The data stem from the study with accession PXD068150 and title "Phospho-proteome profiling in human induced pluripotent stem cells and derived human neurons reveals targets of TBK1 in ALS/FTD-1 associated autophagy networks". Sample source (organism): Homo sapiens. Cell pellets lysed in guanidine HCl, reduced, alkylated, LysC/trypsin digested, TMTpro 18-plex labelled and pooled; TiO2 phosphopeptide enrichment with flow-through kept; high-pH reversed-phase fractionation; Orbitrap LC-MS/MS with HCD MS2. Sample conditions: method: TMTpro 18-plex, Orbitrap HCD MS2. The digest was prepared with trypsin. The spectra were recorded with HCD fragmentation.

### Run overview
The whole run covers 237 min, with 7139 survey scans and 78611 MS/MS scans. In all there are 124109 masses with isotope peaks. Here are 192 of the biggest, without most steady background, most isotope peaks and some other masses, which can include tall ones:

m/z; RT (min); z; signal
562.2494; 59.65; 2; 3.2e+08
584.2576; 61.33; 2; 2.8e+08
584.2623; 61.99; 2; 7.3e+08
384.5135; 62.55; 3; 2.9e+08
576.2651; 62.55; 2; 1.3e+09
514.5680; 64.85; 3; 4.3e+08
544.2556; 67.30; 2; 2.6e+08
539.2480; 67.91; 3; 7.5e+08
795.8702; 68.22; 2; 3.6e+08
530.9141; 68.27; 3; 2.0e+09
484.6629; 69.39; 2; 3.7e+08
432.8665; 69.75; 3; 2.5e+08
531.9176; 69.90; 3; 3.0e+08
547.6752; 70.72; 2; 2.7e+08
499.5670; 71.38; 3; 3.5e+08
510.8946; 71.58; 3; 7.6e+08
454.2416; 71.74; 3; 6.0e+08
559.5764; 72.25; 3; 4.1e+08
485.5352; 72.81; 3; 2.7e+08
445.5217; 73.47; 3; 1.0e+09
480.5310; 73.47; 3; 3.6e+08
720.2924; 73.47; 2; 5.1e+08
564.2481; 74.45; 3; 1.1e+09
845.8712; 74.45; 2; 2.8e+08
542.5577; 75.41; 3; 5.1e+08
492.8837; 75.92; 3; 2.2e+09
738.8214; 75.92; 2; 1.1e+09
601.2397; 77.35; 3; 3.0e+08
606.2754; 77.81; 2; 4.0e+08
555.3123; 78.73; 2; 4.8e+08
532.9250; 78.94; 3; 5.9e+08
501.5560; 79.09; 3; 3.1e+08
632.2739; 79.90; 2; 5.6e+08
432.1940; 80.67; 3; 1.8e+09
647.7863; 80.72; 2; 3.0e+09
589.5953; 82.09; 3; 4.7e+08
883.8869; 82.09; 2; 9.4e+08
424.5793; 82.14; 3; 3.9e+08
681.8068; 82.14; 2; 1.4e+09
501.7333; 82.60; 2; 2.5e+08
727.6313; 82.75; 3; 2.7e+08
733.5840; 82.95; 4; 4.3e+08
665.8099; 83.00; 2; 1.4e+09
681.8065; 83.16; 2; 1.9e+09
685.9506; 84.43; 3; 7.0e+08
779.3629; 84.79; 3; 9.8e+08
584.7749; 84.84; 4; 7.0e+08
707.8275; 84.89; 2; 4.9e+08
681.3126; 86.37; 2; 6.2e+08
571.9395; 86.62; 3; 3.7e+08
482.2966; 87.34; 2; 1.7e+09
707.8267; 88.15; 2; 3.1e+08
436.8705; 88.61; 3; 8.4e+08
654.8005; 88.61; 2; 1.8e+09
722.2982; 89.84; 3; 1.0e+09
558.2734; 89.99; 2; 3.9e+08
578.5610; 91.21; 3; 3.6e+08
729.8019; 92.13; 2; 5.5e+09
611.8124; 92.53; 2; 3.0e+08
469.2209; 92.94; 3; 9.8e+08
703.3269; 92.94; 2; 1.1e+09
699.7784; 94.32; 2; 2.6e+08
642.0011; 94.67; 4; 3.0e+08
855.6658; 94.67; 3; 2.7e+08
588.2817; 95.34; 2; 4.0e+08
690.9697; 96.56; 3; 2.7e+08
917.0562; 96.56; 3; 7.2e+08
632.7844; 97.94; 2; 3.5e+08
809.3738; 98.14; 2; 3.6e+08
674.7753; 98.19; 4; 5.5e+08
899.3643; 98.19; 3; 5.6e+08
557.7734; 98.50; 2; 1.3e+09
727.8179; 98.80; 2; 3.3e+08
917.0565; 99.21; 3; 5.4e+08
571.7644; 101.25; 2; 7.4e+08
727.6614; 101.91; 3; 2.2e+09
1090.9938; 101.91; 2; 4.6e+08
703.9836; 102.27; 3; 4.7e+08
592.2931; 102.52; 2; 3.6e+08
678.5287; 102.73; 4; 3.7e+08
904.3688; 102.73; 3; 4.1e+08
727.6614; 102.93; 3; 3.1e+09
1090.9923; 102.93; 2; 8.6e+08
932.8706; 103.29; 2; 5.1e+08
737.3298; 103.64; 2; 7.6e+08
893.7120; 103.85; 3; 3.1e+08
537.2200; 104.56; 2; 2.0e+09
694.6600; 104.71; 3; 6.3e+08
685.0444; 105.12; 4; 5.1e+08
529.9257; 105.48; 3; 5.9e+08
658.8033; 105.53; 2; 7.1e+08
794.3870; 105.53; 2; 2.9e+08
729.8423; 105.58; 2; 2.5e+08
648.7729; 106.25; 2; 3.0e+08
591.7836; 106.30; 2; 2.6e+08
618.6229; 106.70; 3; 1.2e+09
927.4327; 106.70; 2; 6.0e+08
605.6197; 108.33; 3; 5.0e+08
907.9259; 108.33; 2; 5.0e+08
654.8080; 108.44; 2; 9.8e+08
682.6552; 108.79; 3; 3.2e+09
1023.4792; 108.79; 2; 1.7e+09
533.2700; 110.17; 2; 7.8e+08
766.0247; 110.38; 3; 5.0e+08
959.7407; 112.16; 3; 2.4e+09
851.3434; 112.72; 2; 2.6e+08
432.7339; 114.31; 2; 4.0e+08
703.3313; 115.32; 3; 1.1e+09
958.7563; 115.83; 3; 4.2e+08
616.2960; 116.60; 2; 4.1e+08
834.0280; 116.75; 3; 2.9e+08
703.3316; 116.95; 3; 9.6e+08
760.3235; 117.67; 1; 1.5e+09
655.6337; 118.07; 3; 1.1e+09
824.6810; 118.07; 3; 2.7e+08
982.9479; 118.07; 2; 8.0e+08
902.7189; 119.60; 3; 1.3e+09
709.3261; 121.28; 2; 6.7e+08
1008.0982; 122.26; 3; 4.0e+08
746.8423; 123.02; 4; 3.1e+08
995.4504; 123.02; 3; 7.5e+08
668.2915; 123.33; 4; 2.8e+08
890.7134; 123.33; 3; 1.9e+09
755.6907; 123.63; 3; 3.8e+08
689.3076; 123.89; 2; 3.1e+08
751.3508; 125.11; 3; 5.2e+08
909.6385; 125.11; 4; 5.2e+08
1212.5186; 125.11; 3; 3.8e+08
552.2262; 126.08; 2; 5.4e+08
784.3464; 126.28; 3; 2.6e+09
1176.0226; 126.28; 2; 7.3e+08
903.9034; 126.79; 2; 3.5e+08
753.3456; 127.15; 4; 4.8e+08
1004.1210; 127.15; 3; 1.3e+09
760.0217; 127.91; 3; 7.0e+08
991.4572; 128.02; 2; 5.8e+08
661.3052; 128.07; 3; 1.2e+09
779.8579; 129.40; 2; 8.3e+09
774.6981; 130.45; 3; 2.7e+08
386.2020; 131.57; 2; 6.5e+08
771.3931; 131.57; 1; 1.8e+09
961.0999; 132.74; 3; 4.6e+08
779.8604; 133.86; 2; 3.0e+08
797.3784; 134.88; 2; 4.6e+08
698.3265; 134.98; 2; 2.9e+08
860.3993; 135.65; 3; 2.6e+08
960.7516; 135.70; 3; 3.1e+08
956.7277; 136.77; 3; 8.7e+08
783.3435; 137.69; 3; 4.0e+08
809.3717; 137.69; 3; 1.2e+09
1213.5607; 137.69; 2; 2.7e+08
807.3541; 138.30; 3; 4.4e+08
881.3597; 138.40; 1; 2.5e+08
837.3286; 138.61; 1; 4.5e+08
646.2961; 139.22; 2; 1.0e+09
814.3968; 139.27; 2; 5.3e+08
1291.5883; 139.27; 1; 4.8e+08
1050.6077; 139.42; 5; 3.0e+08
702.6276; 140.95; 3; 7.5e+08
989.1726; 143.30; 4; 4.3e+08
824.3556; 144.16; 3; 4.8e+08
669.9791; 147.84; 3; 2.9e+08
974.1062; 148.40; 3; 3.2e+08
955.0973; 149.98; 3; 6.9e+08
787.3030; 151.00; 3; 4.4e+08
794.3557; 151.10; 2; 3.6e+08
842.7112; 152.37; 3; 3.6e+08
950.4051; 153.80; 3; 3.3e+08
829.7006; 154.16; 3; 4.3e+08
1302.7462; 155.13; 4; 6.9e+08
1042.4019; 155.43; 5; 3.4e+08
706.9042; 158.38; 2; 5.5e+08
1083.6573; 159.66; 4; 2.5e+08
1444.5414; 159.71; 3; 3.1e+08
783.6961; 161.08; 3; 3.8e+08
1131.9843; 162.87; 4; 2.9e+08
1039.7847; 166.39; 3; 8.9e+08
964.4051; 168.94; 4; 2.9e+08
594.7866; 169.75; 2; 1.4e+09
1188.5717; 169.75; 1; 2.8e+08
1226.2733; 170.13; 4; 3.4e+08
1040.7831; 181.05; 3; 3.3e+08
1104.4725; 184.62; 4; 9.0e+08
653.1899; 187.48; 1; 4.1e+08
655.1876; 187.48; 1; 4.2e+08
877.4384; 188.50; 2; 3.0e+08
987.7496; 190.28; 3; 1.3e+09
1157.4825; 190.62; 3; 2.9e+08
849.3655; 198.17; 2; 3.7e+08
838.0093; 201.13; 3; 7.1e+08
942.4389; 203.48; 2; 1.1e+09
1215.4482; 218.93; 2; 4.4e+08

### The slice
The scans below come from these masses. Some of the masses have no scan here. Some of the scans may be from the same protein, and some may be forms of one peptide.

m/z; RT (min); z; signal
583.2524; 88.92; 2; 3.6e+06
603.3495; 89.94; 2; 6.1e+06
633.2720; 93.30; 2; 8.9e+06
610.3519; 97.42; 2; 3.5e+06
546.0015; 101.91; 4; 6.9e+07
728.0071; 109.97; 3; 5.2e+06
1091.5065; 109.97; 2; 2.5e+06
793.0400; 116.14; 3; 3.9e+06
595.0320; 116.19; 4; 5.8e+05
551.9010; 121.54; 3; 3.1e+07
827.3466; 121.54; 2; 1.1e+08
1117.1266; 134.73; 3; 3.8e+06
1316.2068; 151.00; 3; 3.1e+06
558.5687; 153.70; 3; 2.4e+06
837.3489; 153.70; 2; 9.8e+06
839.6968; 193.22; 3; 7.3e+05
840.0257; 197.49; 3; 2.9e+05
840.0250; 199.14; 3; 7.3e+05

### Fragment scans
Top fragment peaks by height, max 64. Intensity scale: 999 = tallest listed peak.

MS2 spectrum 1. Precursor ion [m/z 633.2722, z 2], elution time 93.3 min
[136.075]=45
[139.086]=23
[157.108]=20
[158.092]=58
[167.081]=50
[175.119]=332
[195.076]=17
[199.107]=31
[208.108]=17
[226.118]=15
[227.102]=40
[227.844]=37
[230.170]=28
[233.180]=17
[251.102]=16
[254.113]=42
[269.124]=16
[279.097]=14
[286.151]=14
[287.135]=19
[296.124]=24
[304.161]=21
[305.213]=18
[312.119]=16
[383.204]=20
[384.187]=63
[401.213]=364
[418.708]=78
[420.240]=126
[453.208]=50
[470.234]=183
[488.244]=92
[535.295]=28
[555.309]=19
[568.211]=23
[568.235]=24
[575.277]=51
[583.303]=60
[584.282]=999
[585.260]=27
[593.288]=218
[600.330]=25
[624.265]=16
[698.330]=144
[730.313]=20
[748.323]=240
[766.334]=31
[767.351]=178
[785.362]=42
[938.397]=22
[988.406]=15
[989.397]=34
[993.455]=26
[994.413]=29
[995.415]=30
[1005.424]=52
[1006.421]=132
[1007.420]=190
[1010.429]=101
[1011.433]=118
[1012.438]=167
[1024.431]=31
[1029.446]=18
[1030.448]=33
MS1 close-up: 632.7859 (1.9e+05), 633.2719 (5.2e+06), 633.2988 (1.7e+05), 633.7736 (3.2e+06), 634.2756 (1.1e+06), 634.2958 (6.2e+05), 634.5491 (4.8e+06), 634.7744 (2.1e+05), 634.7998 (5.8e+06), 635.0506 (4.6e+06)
Top candidate: [TMTpro]-DYDS[Phospho]PER (confident, 99%)
Source protein: RNA-binding protein 5 (RBM5, P52756)
Ions assigned: 584.28 -> precursor-H3PO4^2, 401.21 -> y3, 175.12 -> y1, 748.32 -> y6-H3PO4, 470.23 -> y4-H3PO4, 767.35 -> b4-H3PO4, 698.33 -> b3, 420.24 -> b1, 384.19 -> y3-NH3, 583.30 -> b2, 158.09 -> y1-NH3, 136.08 -> immonium Y, 227.10 -> int. PE, 199.11 -> int. PE-CO, 585.26 -> y5-H3PO4, 993.46 -> b6-H3PO4, 568.21 -> y4, 304.16 -> y2, 383.20 -> y3-H2O, 157.11 -> y1-H2O, 555.31 -> a2, 287.14 -> y2-NH3, 305.21 -> tag ion, 624.27 -> precursor-H2O^2, 251.10 -> int. YD-CO, 286.15 -> y2-H2O, 279.10 -> int. YD

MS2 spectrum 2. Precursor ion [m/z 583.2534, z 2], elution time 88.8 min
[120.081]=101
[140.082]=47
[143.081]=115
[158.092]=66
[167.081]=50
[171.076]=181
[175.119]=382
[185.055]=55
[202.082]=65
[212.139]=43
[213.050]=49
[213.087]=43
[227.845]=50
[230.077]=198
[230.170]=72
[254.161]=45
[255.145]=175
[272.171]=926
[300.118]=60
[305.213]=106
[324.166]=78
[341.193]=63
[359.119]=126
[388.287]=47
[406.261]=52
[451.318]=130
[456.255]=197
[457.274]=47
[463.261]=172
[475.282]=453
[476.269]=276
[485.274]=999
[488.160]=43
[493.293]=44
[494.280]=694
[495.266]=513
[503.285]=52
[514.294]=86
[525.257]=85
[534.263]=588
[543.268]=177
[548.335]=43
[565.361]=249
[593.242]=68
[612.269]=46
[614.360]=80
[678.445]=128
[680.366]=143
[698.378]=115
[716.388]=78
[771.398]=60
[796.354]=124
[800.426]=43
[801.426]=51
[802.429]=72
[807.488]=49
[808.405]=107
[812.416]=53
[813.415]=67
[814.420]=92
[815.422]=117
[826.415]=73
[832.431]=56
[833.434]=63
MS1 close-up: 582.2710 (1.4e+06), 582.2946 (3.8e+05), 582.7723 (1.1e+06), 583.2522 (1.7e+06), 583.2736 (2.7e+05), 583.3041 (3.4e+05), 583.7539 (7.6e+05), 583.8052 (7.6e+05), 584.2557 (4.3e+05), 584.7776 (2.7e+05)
Top candidate: [TMTpro]-TS[Phospho]PGS[Phospho]PR (confident, 99%)
Source protein: Coiled-coil domain-containing protein 86 (CCDC86, Q9H6F5) (or a close relative)
Ions assigned: 272.17 -> y2, 534.26 -> precursor-H3PO4^2, 495.27 -> y5-H3PO4, 475.28 -> b2-H3PO4, 175.12 -> y1, 255.15 -> y2-NH3, 796.35 -> b5-H3PO4, 305.21 -> tag ion, 593.24 -> y5, 158.09 -> y1-NH3, 341.19 -> y3-H3PO4, 406.26 -> b1, 254.16 -> y2-H2O

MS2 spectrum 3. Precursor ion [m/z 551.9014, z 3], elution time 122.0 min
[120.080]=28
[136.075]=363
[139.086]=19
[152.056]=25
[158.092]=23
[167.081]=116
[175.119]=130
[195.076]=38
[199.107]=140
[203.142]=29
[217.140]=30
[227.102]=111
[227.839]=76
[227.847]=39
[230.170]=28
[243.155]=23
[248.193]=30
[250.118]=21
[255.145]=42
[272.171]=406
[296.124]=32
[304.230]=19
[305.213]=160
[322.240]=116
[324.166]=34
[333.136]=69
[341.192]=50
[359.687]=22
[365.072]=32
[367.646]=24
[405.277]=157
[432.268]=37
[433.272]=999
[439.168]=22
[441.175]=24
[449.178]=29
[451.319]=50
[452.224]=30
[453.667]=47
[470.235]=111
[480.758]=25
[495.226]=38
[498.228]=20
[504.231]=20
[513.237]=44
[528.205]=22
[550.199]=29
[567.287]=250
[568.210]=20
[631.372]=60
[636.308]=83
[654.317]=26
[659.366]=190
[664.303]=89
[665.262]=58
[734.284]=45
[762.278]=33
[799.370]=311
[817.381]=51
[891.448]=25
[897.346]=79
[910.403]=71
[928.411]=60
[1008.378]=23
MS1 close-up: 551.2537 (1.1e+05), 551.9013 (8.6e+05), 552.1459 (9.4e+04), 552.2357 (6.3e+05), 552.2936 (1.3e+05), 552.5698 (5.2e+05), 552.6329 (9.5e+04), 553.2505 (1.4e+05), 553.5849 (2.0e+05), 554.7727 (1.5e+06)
Top candidate: [TMTpro]-QPEYS[Phospho]PES[Phospho]PR (confident, 99%)
Source protein: Coiled-coil domain-containing protein 86 (CCDC86, Q9H6F5)
Ions assigned: 433.27 -> b1, 272.17 -> y2, 136.08 -> immonium Y, 567.29 -> y5-H3PO4, 659.37 -> b3, 305.21 -> tag ion, 405.28 -> a1, 199.11 -> int. PE-CO, 175.12 -> y1, 227.10 -> int. PE, 470.24 -> y4-H3PO4, 897.35 -> y7-H3PO4, 333.14 -> y5^2, 631.37 -> a3, 665.26 -> y5, 341.19 -> y3-H3PO4, 734.28 -> y6-H3PO4, 255.15 -> y2-NH3, 449.18 -> y7-H3PO4^2, 550.20 -> y4-H2O, 891.45 -> b5-H3PO4, 367.65 -> y6-H3PO4^2, 158.09 -> y1-NH3, 439.17 -> y3, 568.21 -> y4

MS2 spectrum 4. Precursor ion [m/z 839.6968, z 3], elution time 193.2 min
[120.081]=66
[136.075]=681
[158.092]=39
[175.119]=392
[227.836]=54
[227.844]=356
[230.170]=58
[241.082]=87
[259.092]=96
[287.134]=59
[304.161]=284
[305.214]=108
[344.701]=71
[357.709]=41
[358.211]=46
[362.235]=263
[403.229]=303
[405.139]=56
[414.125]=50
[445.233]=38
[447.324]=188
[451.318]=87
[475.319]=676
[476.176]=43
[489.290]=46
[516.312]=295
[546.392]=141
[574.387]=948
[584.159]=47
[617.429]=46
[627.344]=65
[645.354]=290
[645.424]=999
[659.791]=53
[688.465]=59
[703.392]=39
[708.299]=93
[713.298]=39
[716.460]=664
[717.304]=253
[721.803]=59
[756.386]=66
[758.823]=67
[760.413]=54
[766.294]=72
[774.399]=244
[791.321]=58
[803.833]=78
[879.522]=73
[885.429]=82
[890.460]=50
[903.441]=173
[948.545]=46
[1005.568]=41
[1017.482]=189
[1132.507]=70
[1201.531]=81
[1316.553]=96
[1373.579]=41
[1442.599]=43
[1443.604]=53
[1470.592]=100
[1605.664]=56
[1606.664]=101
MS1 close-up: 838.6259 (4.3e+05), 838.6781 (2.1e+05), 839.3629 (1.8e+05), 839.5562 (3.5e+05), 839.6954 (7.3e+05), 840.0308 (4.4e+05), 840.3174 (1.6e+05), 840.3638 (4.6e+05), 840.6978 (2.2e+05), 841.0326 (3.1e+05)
Top candidate: [TMTpro]-GLVAAYS[Phospho]GDS[Phospho]DNEEELVER (confident, 99%)
Source protein: RNA-binding protein 5 (RBM5, P52756)
Ions assigned: 645.42 -> b4, 574.39 -> b3, 136.08 -> immonium Y, 475.32 -> b2, 716.46 -> b5, 175.12 -> y1, 403.23 -> y3, 516.31 -> y4, 645.35 -> y5, 304.16 -> y2, 362.24 -> b1, 774.40 -> y6, 1017.48 -> y8, 447.32 -> a2, 903.44 -> y7, 546.39 -> a3, 305.21 -> tag ion, 259.09 -> int. EE, 1316.55 -> y11-H3PO4, 241.08 -> int. EE-H2O, 885.43 -> y7-H2O, 1201.53 -> y10-H3PO4, 879.52 -> b6, 1132.51 -> y9, 756.39 -> y6-H2O, 627.34 -> y5-H2O, 287.13 -> y2-NH3, 688.47 -> a5, 617.43 -> a4, 948.55 -> b7-H3PO4, 1373.58 -> y12-H3PO4, 1005.57 -> b8-H3PO4, 158.09 -> y1-NH3

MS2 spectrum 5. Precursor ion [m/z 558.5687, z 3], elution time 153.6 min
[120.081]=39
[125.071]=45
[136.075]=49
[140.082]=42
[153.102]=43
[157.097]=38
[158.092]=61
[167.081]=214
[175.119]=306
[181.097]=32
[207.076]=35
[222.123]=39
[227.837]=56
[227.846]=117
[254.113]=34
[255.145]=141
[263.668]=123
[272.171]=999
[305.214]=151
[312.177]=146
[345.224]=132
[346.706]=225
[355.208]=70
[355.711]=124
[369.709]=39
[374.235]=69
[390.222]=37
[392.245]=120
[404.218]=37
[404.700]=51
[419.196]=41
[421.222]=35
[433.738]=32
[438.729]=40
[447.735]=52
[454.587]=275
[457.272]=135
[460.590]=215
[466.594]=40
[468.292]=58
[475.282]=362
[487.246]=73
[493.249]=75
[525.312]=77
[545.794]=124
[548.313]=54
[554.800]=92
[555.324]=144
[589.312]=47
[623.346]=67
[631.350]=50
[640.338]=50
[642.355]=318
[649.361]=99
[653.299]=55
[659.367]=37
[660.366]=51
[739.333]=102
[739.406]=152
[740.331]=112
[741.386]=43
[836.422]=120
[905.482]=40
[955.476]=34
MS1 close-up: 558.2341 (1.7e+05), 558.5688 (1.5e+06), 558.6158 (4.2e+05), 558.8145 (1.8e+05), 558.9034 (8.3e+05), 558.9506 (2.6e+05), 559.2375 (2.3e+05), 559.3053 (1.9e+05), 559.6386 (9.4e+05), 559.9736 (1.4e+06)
Top candidate: [TMTpro]-ST[Phospho]PS[Phospho]PSSLT[Phospho]PR (probable, 95%)
Source protein: Proline/serine-rich coiled-coil protein 1 (PSRC1, Q6PGN9)
Ions assigned: 272.17 -> y2, 475.28 -> b2-H3PO4, 642.36 -> y6-H3PO4, 175.12 -> y1, 739.41 -> y7-H3PO4, 305.21 -> tag ion, 555.32 -> y5-H3PO4, 255.15 -> y2-NH3, 392.25 -> b1, 740.33 -> y6, 739.33 -> b4-H3PO4, 355.21 -> y3-H3PO4, 158.09 -> y1-NH3, 468.29 -> y4-H3PO4, 653.30 -> y5, 419.20 -> y7^2

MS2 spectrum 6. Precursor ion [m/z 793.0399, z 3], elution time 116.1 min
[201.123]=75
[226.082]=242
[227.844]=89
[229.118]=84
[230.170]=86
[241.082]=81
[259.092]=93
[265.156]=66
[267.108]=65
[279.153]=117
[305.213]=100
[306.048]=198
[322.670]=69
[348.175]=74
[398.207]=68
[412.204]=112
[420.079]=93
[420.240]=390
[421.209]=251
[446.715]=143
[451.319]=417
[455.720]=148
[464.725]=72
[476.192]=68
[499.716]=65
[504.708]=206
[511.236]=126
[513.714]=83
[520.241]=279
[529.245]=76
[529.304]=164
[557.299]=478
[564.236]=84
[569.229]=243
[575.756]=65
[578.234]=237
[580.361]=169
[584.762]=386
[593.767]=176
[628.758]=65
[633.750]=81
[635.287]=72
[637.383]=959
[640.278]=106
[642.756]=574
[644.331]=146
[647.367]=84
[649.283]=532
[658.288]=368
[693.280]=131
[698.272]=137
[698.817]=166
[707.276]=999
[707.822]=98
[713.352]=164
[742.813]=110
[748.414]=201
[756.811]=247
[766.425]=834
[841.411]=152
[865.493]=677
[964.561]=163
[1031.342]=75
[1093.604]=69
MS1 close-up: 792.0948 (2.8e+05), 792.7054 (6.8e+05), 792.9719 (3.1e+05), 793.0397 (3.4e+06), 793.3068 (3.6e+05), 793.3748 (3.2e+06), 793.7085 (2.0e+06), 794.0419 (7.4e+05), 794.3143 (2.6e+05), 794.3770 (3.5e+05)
Top candidate: [TMTpro]-DHSS[Phospho]QSEEEVVEGEK[TMTpro] (probable, 95%)
Source protein: BCL2/adenovirus E1B 19 kDa protein-interacting protein 3-like (BNIP3L, O60238)
Ions assigned: 707.28 -> b9^2, 637.38 -> y3, 766.43 -> y4, 865.49 -> y5, 642.76 -> b8^2, 557.30 -> b2, 451.32 -> y1, 420.24 -> b1, 658.29 -> b9-H3PO4^2, 421.21 -> b5-H3PO4^2, 756.81 -> b10^2, 569.23 -> b7-H2O^2, 578.23 -> b7^2, 504.71 -> b6-H2O^2, 748.41 -> y4-H2O, 593.77 -> b8-H3PO4^2, 580.36 -> y2, 713.35 -> b4-H3PO4, 529.30 -> a2, 964.56 -> y6, 841.41 -> b5-H3PO4, 644.33 -> b3, 698.27 -> b9-H2O^2, 279.15 -> b2^2, 305.21 -> tag ion, 707.82 -> b10-H3PO4^2, 259.09 -> int. EE, 229.12 -> int. EV, 513.71 -> b6^2, 241.08 -> int. EE-H2O, 633.75 -> b8-H2O^2, 529.25 -> b7-H3PO4^2, 201.12 -> int. EV-CO, 464.73 -> b6-H3PO4^2, 322.67 -> b3^2, 1093.60 -> y7

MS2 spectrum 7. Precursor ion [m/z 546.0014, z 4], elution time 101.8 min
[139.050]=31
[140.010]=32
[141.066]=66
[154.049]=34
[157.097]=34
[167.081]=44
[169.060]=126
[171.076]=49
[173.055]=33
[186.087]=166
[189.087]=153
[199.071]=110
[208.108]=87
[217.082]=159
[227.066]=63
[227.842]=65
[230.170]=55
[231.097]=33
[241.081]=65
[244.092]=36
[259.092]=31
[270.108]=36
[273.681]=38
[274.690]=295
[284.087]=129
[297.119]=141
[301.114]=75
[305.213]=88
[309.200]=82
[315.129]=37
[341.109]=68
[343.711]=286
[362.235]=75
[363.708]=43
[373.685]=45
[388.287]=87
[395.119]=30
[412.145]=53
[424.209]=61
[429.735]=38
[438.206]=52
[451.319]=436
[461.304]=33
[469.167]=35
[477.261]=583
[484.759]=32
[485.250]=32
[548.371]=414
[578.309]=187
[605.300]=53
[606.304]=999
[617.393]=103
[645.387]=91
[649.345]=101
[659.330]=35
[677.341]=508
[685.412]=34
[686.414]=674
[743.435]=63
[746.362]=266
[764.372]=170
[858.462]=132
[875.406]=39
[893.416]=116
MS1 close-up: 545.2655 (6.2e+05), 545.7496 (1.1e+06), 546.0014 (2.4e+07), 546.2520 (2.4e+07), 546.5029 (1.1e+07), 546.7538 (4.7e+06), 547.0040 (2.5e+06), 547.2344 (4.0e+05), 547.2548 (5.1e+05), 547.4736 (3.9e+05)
Top candidate: [TMTpro]-GDEASEEGQN[Deamidated]GS[Phospho]SPK[TMTpro] (likely, 70%); else [TMTpro]-GDEASEEGQNGSS[Phospho]PK[TMTpro] via the M+1 peak (unlikely, 10%)
Source protein: Alpha-adducin (ADD1, P35611), if the peptide is right
Ions assigned, taking the likeliest candidate: 606.30 -> b3, 477.26 -> b2, 677.34 -> b4, 451.32 -> y1, 548.37 -> y2, 274.69 -> y2^2, 746.36 -> b5-H2O, 578.31 -> a3, 764.37 -> b5, 186.09 -> int. GQ, 217.08 -> int. SE, 189.09 -> int. SE-CO, 297.12 -> int. EGQ-H2O, 893.42 -> b6, 199.07 -> int. SE-H2O, 617.39 -> y3-H2O, 649.35 -> a4, 305.21 -> tag ion, 309.20 -> y3-H2O^2, 301.11 -> int. GQN[Deamidated], 362.24 -> b1, 241.08 -> int. EE-H2O, 875.41 -> b6-H2O, 315.13 -> int. EGQ, 244.09 -> int. QN[Deamidated], 659.33 -> b4-H2O, 231.10 -> int. EE-CO, 173.06 -> int. N[Deamidated]G, 259.09 -> int. EE

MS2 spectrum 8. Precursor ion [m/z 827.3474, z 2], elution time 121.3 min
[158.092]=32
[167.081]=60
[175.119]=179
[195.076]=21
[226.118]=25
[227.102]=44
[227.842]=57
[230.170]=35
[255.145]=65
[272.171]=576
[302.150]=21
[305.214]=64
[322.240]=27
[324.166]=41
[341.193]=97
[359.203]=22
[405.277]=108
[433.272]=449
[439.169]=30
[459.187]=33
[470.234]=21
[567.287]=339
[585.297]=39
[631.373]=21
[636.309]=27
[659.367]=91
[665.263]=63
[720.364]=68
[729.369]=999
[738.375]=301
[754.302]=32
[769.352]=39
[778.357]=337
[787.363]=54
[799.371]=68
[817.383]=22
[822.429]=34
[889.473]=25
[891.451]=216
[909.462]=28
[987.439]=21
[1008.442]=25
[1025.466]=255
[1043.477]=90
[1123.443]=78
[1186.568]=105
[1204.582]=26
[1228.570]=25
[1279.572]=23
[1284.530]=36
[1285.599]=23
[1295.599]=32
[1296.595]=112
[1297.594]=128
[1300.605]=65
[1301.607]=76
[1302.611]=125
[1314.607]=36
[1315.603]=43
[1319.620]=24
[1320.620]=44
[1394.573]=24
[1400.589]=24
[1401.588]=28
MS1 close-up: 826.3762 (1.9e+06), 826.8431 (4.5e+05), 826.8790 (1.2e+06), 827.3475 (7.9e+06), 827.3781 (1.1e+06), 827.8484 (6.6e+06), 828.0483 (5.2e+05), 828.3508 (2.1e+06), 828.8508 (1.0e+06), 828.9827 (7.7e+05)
The same neutral mass as scan 3, in a different charge state. The peaks in common include scan 3's b1, b3, y1, y2, y3 and y5.
Top candidate: [TMTpro]-QPEYS[Phospho]PES[Phospho]PR (confident, 99%)
Source protein: Coiled-coil domain-containing protein 86 (CCDC86, Q9H6F5)
Ions assigned: 272.17 -> y2, 433.27 -> b1, 567.29 -> y5-H3PO4, 778.36 -> precursor-H3PO4^2, 891.45 -> b5-H3PO4, 175.12 -> y1, 405.28 -> a1, 341.19 -> y3-H3PO4, 659.37 -> b3, 1123.44 -> y9-H3PO4, 255.15 -> y2-NH3, 305.21 -> tag ion, 665.26 -> y5, 227.10 -> int. PE, 822.43 -> b4, 158.09 -> y1-NH3, 439.17 -> y3, 470.23 -> y4-H3PO4, 631.37 -> a3

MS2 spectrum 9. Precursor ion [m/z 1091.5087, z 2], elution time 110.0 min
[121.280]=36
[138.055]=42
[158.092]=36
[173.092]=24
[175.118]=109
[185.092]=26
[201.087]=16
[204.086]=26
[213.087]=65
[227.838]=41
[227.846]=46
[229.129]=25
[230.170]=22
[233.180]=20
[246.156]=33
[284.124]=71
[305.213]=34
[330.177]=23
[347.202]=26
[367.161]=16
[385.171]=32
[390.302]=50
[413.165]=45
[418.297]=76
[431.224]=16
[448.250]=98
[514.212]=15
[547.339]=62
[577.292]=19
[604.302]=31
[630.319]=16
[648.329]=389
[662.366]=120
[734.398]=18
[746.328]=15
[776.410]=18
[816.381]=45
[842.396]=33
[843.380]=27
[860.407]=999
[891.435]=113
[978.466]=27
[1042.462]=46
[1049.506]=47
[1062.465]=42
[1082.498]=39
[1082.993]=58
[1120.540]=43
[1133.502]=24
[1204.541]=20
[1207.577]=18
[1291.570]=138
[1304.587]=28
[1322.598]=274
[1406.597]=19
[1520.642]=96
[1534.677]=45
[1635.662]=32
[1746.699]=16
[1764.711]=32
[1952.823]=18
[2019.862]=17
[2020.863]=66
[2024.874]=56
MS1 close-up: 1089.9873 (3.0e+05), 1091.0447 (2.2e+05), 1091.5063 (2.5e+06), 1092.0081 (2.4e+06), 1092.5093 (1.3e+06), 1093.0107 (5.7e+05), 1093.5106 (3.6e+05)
Top candidate: [TMTpro]-LEDNDSAASDPDAETTAR (confident, 99%)
Source protein: Centrosomal protein of 41 kDa (CEP41, Q9BYV8)
Ions assigned: 860.41 -> y8, 648.33 -> y6, 1322.60 -> b10, 1291.57 -> y13, 662.37 -> b3, 891.44 -> b5, 175.12 -> y1, 448.25 -> y4, 1520.64 -> y15, 418.30 -> b1, 284.12 -> int. PDA, 213.09 -> int. DP, 547.34 -> b2, 1082.99 -> precursor-NH3^2, 390.30 -> a1, 1049.51 -> b7, 413.17 -> int. PDAE, 1534.68 -> b12, 1120.54 -> b8, 1062.47 -> y10, 1082.50 -> precursor-H2O^2, 158.09 -> y1-NH3, 305.21 -> tag ion, 842.40 -> y8-H2O, 246.16 -> y2, 1635.66 -> y16, 1764.71 -> y17, 1304.59 -> b10-H2O, 843.38 -> y8-NH3, 978.47 -> b6, 185.09 -> int. DP-CO, 347.20 -> y3, 229.13 -> y2-NH3, 173.09 -> int. TA, 1133.50 -> y11, 330.18 -> y3-NH3, 1204.54 -> y12, 577.29 -> y5, 1406.60 -> y14, 776.41 -> b4, 1207.58 -> b9, 630.32 -> y6-H2O, 201.09 -> int. AE, 1746.70 -> y17-H2O, 431.22 -> y4-NH3, 746.33 -> y7-NH3, 514.21 -> int. PDAET

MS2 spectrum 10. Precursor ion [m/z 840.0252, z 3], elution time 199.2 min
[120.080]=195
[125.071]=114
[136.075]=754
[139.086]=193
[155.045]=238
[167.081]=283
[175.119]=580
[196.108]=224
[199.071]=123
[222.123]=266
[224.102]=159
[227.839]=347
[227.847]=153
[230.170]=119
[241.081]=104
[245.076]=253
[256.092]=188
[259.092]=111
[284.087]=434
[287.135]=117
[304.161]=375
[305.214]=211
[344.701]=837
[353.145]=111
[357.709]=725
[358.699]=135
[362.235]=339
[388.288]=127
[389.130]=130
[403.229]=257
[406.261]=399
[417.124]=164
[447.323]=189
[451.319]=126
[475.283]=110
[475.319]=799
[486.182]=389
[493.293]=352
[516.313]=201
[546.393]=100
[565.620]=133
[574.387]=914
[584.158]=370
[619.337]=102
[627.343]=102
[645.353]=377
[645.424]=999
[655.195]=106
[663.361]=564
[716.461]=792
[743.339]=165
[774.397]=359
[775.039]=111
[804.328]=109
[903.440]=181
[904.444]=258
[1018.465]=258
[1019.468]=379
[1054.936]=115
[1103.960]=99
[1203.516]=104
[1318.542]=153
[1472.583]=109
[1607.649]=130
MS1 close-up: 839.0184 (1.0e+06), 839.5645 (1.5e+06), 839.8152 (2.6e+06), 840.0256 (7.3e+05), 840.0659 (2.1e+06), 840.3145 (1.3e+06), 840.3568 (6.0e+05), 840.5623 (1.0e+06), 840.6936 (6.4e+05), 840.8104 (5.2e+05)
Against scan 4, the neutral mass is about 0.99 Da heavier. Recurring here: scan 4's b5, y1, y2, y3, y4, y5, y6 and y7. Moved by the same mass: scan 4's y8 to 1018.47.
Top candidate: [TMTpro]-GLVAAY[Phospho]S[Phospho]GDSDN[Deamidated]EEELVER (probable, 90%)
Source protein: RNA-binding protein 5 (RBM5, P52756)
Ions assigned: 645.42 -> b4, 574.39 -> b3, 475.32 -> b2, 716.46 -> b5, 136.08 -> immonium Y, 175.12 -> y1, 645.35 -> y5, 304.16 -> y2, 774.40 -> y6, 362.24 -> b1, 1018.47 -> y8, 403.23 -> y3, 245.08 -> int. N[Deamidated]E, 305.21 -> tag ion, 516.31 -> y4, 447.32 -> a2, 903.44 -> y7, 287.14 -> y2-NH3, 259.09 -> int. EE, 241.08 -> int. EE-H2O, 627.34 -> y5-H2O, 546.39 -> a3

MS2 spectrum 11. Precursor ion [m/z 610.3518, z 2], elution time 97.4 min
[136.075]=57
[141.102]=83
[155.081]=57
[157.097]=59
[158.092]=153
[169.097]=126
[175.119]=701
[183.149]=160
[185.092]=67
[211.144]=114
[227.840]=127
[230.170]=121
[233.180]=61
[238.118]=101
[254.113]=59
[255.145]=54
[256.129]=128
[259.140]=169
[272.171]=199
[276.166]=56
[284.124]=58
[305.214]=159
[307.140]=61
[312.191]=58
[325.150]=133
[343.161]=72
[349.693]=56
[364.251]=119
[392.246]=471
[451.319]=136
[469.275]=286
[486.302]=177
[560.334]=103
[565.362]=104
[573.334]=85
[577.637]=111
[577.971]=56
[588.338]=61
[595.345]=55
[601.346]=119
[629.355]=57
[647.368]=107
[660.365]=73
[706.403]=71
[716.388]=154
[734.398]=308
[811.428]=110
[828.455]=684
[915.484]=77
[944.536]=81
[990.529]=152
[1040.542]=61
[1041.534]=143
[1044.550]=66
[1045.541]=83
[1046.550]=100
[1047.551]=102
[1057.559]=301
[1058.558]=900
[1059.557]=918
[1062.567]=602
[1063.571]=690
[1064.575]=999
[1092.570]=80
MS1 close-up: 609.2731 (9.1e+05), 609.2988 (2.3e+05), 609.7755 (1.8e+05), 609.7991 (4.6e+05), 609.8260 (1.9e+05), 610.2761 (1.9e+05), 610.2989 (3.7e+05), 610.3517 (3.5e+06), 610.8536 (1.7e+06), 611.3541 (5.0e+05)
Top candidate: [TMTpro]-SPASSPLTR (confident, 99%)
Source protein: Proline/serine-rich coiled-coil protein 1 (PSRC1, Q6PGN9)
Ions assigned: 175.12 -> y1, 828.46 -> y8, 392.25 -> b1, 734.40 -> b5, 469.28 -> y4-NH3, 486.30 -> y4, 259.14 -> y2-NH3, 305.21 -> tag ion, 716.39 -> b5-H2O, 158.09 -> y1-NH3, 256.13 -> int. PAS, 364.25 -> a1, 601.35 -> precursor-H2O^2, 811.43 -> y8-NH3, 647.37 -> b4, 560.33 -> b3, 238.12 -> int. PAS-H2O, 573.33 -> y5, 944.54 -> b7, 660.37 -> y6, 343.16 -> int. PASS, 706.40 -> a5, 312.19 -> int. PLT, 629.36 -> b4-H2O, 276.17 -> y2

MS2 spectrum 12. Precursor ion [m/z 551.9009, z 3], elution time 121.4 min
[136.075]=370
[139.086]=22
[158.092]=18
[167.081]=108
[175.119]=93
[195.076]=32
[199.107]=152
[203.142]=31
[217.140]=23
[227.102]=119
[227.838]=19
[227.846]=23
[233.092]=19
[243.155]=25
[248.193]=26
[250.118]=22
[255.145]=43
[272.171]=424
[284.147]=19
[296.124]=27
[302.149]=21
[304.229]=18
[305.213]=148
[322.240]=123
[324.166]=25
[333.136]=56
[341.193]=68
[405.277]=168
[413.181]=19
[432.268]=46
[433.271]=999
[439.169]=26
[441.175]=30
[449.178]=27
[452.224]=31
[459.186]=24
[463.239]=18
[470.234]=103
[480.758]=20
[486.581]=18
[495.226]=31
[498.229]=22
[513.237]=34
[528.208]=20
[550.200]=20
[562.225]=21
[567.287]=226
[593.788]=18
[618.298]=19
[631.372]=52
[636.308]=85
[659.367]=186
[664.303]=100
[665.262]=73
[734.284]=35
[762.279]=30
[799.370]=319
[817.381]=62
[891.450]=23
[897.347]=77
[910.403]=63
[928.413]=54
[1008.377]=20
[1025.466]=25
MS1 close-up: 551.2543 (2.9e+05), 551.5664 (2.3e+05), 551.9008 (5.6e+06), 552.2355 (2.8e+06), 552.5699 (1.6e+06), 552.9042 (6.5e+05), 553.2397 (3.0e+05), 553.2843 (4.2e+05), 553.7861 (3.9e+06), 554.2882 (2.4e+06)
Same neutral mass as scan 8, in a different charge state and at about the same time. The peaks in common include that scan's b1, b3, y1, y2, y3 and y5.
Top candidate: [TMTpro]-QPEYS[Phospho]PES[Phospho]PR (confident, 99%)
Source protein: Coiled-coil domain-containing protein 86 (CCDC86, Q9H6F5)
Ions assigned: 433.27 -> b1, 272.17 -> y2, 136.08 -> immonium Y, 567.29 -> y5-H3PO4, 659.37 -> b3, 405.28 -> a1, 199.11 -> int. PE-CO, 305.21 -> tag ion, 227.10 -> int. PE, 470.23 -> y4-H3PO4, 175.12 -> y1, 897.35 -> y7-H3PO4, 665.26 -> y5, 341.19 -> y3-H3PO4, 333.14 -> y5^2, 631.37 -> a3, 255.15 -> y2-NH3, 734.28 -> y6-H3PO4, 449.18 -> y7-H3PO4^2, 439.17 -> y3, 891.45 -> b5-H3PO4, 562.23 -> y9-H3PO4^2, 550.20 -> y4-H2O, 284.15 -> y5-H3PO4^2, 158.09 -> y1-NH3

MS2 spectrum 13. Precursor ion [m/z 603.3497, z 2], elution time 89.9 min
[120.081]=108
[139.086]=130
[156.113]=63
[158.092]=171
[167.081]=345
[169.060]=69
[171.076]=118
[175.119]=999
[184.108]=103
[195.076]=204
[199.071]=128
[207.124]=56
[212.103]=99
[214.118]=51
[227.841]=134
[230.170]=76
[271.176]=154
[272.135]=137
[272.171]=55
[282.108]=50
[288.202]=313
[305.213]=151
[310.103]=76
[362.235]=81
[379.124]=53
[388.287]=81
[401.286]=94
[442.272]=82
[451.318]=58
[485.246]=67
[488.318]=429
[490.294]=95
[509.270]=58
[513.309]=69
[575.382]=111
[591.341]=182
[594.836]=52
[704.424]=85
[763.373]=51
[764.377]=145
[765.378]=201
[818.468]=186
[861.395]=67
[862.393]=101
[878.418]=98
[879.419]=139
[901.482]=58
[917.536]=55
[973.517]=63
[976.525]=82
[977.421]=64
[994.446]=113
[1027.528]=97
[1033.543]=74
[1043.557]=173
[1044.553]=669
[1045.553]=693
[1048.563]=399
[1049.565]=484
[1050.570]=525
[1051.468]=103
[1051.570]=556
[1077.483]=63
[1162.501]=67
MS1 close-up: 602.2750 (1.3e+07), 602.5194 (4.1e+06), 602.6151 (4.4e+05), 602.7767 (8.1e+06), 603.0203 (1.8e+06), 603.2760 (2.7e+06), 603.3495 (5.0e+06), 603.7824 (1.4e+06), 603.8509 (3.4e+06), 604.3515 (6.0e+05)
Top candidate: [TMTpro]-GQTLNVNR (confident, 99%)
Source protein: Pre-rRNA-processing protein TSR1 homolog (TSR1, Q2NL82)
Ions assigned: 175.12 -> y1, 818.47 -> b5, 591.34 -> b3, 158.09 -> y1-NH3, 305.21 -> tag ion, 272.14 -> y2-NH3, 490.29 -> b2, 704.42 -> b4, 362.24 -> b1, 485.25 -> y4-NH3, 917.54 -> b6, 594.84 -> precursor-NH3^2

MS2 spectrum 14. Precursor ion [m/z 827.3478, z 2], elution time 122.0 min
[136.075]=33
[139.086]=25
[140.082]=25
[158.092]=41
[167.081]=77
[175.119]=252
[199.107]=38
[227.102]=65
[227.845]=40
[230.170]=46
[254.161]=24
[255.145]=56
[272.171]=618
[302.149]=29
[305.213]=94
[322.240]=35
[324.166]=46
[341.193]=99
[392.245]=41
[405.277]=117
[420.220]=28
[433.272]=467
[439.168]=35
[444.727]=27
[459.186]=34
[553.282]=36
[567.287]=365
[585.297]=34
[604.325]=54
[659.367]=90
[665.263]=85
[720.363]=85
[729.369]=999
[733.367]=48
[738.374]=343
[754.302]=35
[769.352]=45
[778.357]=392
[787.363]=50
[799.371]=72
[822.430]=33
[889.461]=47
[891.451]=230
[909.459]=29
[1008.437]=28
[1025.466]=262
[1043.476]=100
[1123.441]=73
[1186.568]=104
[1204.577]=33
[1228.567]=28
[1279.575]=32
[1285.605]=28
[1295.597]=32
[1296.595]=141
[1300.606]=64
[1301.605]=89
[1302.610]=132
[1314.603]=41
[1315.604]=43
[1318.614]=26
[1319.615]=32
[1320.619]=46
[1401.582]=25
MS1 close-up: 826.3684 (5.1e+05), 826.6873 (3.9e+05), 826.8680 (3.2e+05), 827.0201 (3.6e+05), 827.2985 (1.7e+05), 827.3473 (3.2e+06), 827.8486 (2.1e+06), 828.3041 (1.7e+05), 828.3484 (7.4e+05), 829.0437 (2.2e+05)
The same neutral mass as scan 12, at another charge. Recurring here: scan 12's b1, b3, y1, y2, y3 and y5.
Top candidate: [TMTpro]-QPEYS[Phospho]PES[Phospho]PR (confident, 99%)
Source protein: Coiled-coil domain-containing protein 86 (CCDC86, Q9H6F5)
Ions assigned: 272.17 -> y2, 433.27 -> b1, 778.36 -> precursor-H3PO4^2, 567.29 -> y5-H3PO4, 175.12 -> y1, 891.45 -> b5-H3PO4, 405.28 -> a1, 341.19 -> y3-H3PO4, 305.21 -> tag ion, 659.37 -> b3, 665.26 -> y5, 1123.44 -> y9-H3PO4, 227.10 -> int. PE, 255.15 -> y2-NH3, 158.09 -> y1-NH3, 199.11 -> int. PE-CO, 439.17 -> y3, 822.43 -> b4, 136.08 -> immonium Y, 254.16 -> y2-H2O

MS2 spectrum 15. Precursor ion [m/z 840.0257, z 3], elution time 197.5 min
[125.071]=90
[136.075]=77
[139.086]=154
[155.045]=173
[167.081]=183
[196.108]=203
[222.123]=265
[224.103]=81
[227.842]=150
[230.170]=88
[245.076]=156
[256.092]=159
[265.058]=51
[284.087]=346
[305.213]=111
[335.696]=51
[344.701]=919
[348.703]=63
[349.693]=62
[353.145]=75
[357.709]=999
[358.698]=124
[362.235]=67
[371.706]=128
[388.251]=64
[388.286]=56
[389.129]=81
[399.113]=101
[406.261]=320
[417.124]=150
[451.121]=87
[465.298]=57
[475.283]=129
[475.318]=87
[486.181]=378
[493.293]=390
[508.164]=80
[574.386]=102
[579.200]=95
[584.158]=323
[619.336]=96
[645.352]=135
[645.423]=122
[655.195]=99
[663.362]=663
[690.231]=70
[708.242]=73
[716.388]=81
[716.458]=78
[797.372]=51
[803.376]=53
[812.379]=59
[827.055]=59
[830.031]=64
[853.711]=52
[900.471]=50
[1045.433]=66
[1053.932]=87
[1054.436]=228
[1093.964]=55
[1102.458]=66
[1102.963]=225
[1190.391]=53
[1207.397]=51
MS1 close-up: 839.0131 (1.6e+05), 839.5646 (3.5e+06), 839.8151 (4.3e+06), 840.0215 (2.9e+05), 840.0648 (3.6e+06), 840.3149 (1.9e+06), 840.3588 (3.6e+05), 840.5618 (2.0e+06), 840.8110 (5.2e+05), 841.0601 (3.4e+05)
Top candidate: no confident match

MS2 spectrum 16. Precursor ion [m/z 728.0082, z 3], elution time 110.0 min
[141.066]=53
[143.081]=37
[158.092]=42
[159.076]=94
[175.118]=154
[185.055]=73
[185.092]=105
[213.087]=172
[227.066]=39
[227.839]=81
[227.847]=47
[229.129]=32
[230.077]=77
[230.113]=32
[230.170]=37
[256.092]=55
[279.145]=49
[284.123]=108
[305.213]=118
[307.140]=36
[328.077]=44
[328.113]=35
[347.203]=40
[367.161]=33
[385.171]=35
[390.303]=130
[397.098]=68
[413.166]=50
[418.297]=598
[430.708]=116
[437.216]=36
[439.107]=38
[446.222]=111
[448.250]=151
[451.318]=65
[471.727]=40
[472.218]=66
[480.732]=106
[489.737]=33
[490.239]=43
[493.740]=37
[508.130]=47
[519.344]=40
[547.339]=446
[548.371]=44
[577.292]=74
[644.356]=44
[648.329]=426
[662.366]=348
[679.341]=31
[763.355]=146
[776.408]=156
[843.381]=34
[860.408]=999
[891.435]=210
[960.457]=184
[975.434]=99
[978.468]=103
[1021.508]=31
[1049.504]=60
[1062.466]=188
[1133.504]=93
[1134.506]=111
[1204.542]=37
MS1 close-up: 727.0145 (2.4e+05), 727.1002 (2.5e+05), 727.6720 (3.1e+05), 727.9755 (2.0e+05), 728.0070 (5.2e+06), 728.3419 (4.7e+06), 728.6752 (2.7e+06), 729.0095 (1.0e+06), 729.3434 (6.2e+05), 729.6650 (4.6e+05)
The same neutral mass as scan 9, in a different charge state and at about the same time. The peaks in common include that scan's y3, y4, y5, y6, y8, y10, y11 and y12.
Top candidate: [TMTpro]-LEDNDSAASDPDAETTAR (confident, 99%)
Source protein: Centrosomal protein of 41 kDa (CEP41, Q9BYV8)
Ions assigned: 860.41 -> y8, 418.30 -> b1, 547.34 -> b2, 648.33 -> y6, 662.37 -> b3, 891.44 -> b5, 1062.47 -> y10, 960.46 -> b6-H2O, 213.09 -> int. DP, 776.41 -> b4, 175.12 -> y1, 448.25 -> y4, 763.36 -> y7, 390.30 -> a1, 305.21 -> tag ion, 430.71 -> y8^2, 1134.51 -> y11 isotope, 284.12 -> int. PDA, 185.09 -> int. DP-CO, 978.47 -> b6, 975.43 -> y9, 159.08 -> int. SA, 1133.50 -> y11, 230.08 -> int. DN, 577.29 -> y5, 1049.50 -> b7, 141.07 -> int. SA-H2O, 413.17 -> int. PDAE, 644.36 -> b3-H2O, 158.09 -> y1-NH3, 347.20 -> y3, 519.34 -> a2, 1204.54 -> y12, 143.08 -> int. AA, 328.11 -> int. DPD, 843.38 -> y8-NH3, 229.13 -> y2-NH3, 230.11 -> int. SAA, 1021.51 -> a7

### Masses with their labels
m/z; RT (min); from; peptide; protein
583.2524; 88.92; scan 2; [TMTpro]-TS[Phospho]PGS[Phospho]PR; CCDC86 (or a close relative)
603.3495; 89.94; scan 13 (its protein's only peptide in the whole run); [TMTpro]-GQTLNVNR; TSR1 (rests on one peptide)
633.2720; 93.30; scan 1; [TMTpro]-DYDS[Phospho]PER; RBM5
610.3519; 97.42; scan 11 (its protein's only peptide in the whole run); [TMTpro]-SPASSPLTR; PSRC1 (rests on one peptide)
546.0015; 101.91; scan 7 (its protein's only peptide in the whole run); [TMTpro]-GDEASEEGQN[Deamidated]GS[Phospho]SPK[TMTpro] (uncertain); ADD1, if the peptide is right (rests on one peptide)
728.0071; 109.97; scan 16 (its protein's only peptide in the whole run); [TMTpro]-LEDNDSAASDPDAETTAR; CEP41 (rests on one peptide)
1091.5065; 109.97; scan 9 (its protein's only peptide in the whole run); [TMTpro]-LEDNDSAASDPDAETTAR; CEP41 (rests on one peptide)
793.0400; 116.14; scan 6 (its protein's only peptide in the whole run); [TMTpro]-DHSS[Phospho]QSEEEVVEGEK[TMTpro]; BNIP3L (rests on one peptide)
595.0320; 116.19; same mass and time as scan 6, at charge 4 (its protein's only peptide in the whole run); [TMTpro]-DHSS[Phospho]QSEEEVVEGEK[TMTpro]; BNIP3L (rests on one peptide)
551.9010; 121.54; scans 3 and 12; [TMTpro]-QPEYS[Phospho]PES[Phospho]PR; CCDC86
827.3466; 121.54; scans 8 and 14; [TMTpro]-QPEYS[Phospho]PES[Phospho]PR; CCDC86
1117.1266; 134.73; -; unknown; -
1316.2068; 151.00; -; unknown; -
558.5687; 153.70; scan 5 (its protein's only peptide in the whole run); [TMTpro]-ST[Phospho]PS[Phospho]PSSLT[Phospho]PR; PSRC1 (rests on one peptide)
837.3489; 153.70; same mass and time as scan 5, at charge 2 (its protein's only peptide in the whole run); [TMTpro]-ST[Phospho]PS[Phospho]PSSLT[Phospho]PR; PSRC1 (rests on one peptide)
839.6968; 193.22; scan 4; [TMTpro]-GLVAAYS[Phospho]GDS[Phospho]DNEEELVER; RBM5
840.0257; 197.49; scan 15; unknown; -
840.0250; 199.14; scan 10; [TMTpro]-GLVAAY[Phospho]S[Phospho]GDSDN[Deamidated]EEELVER; RBM5

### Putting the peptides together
- Scans 1, 4 and 10: 2 peptides of RNA-binding protein 5 (RBM5, P52756). These scans cover residues 56-62 and 615-633 of its 815 residues.
- Scans 2, 3, 8, 12 and 14: 2 peptides of Coiled-coil domain-containing protein 86 (CCDC86, Q9H6F5). These scans cover residues 65-71 and 106-115 of its 360 residues. 1 of the peptides could also come from a close relative.
- Scans 5 and 11: 2 peptides of Proline/serine-rich coiled-coil protein 1 (PSRC1, Q6PGN9). These scans cover residues 137-147 and 186-194 of its 363 residues.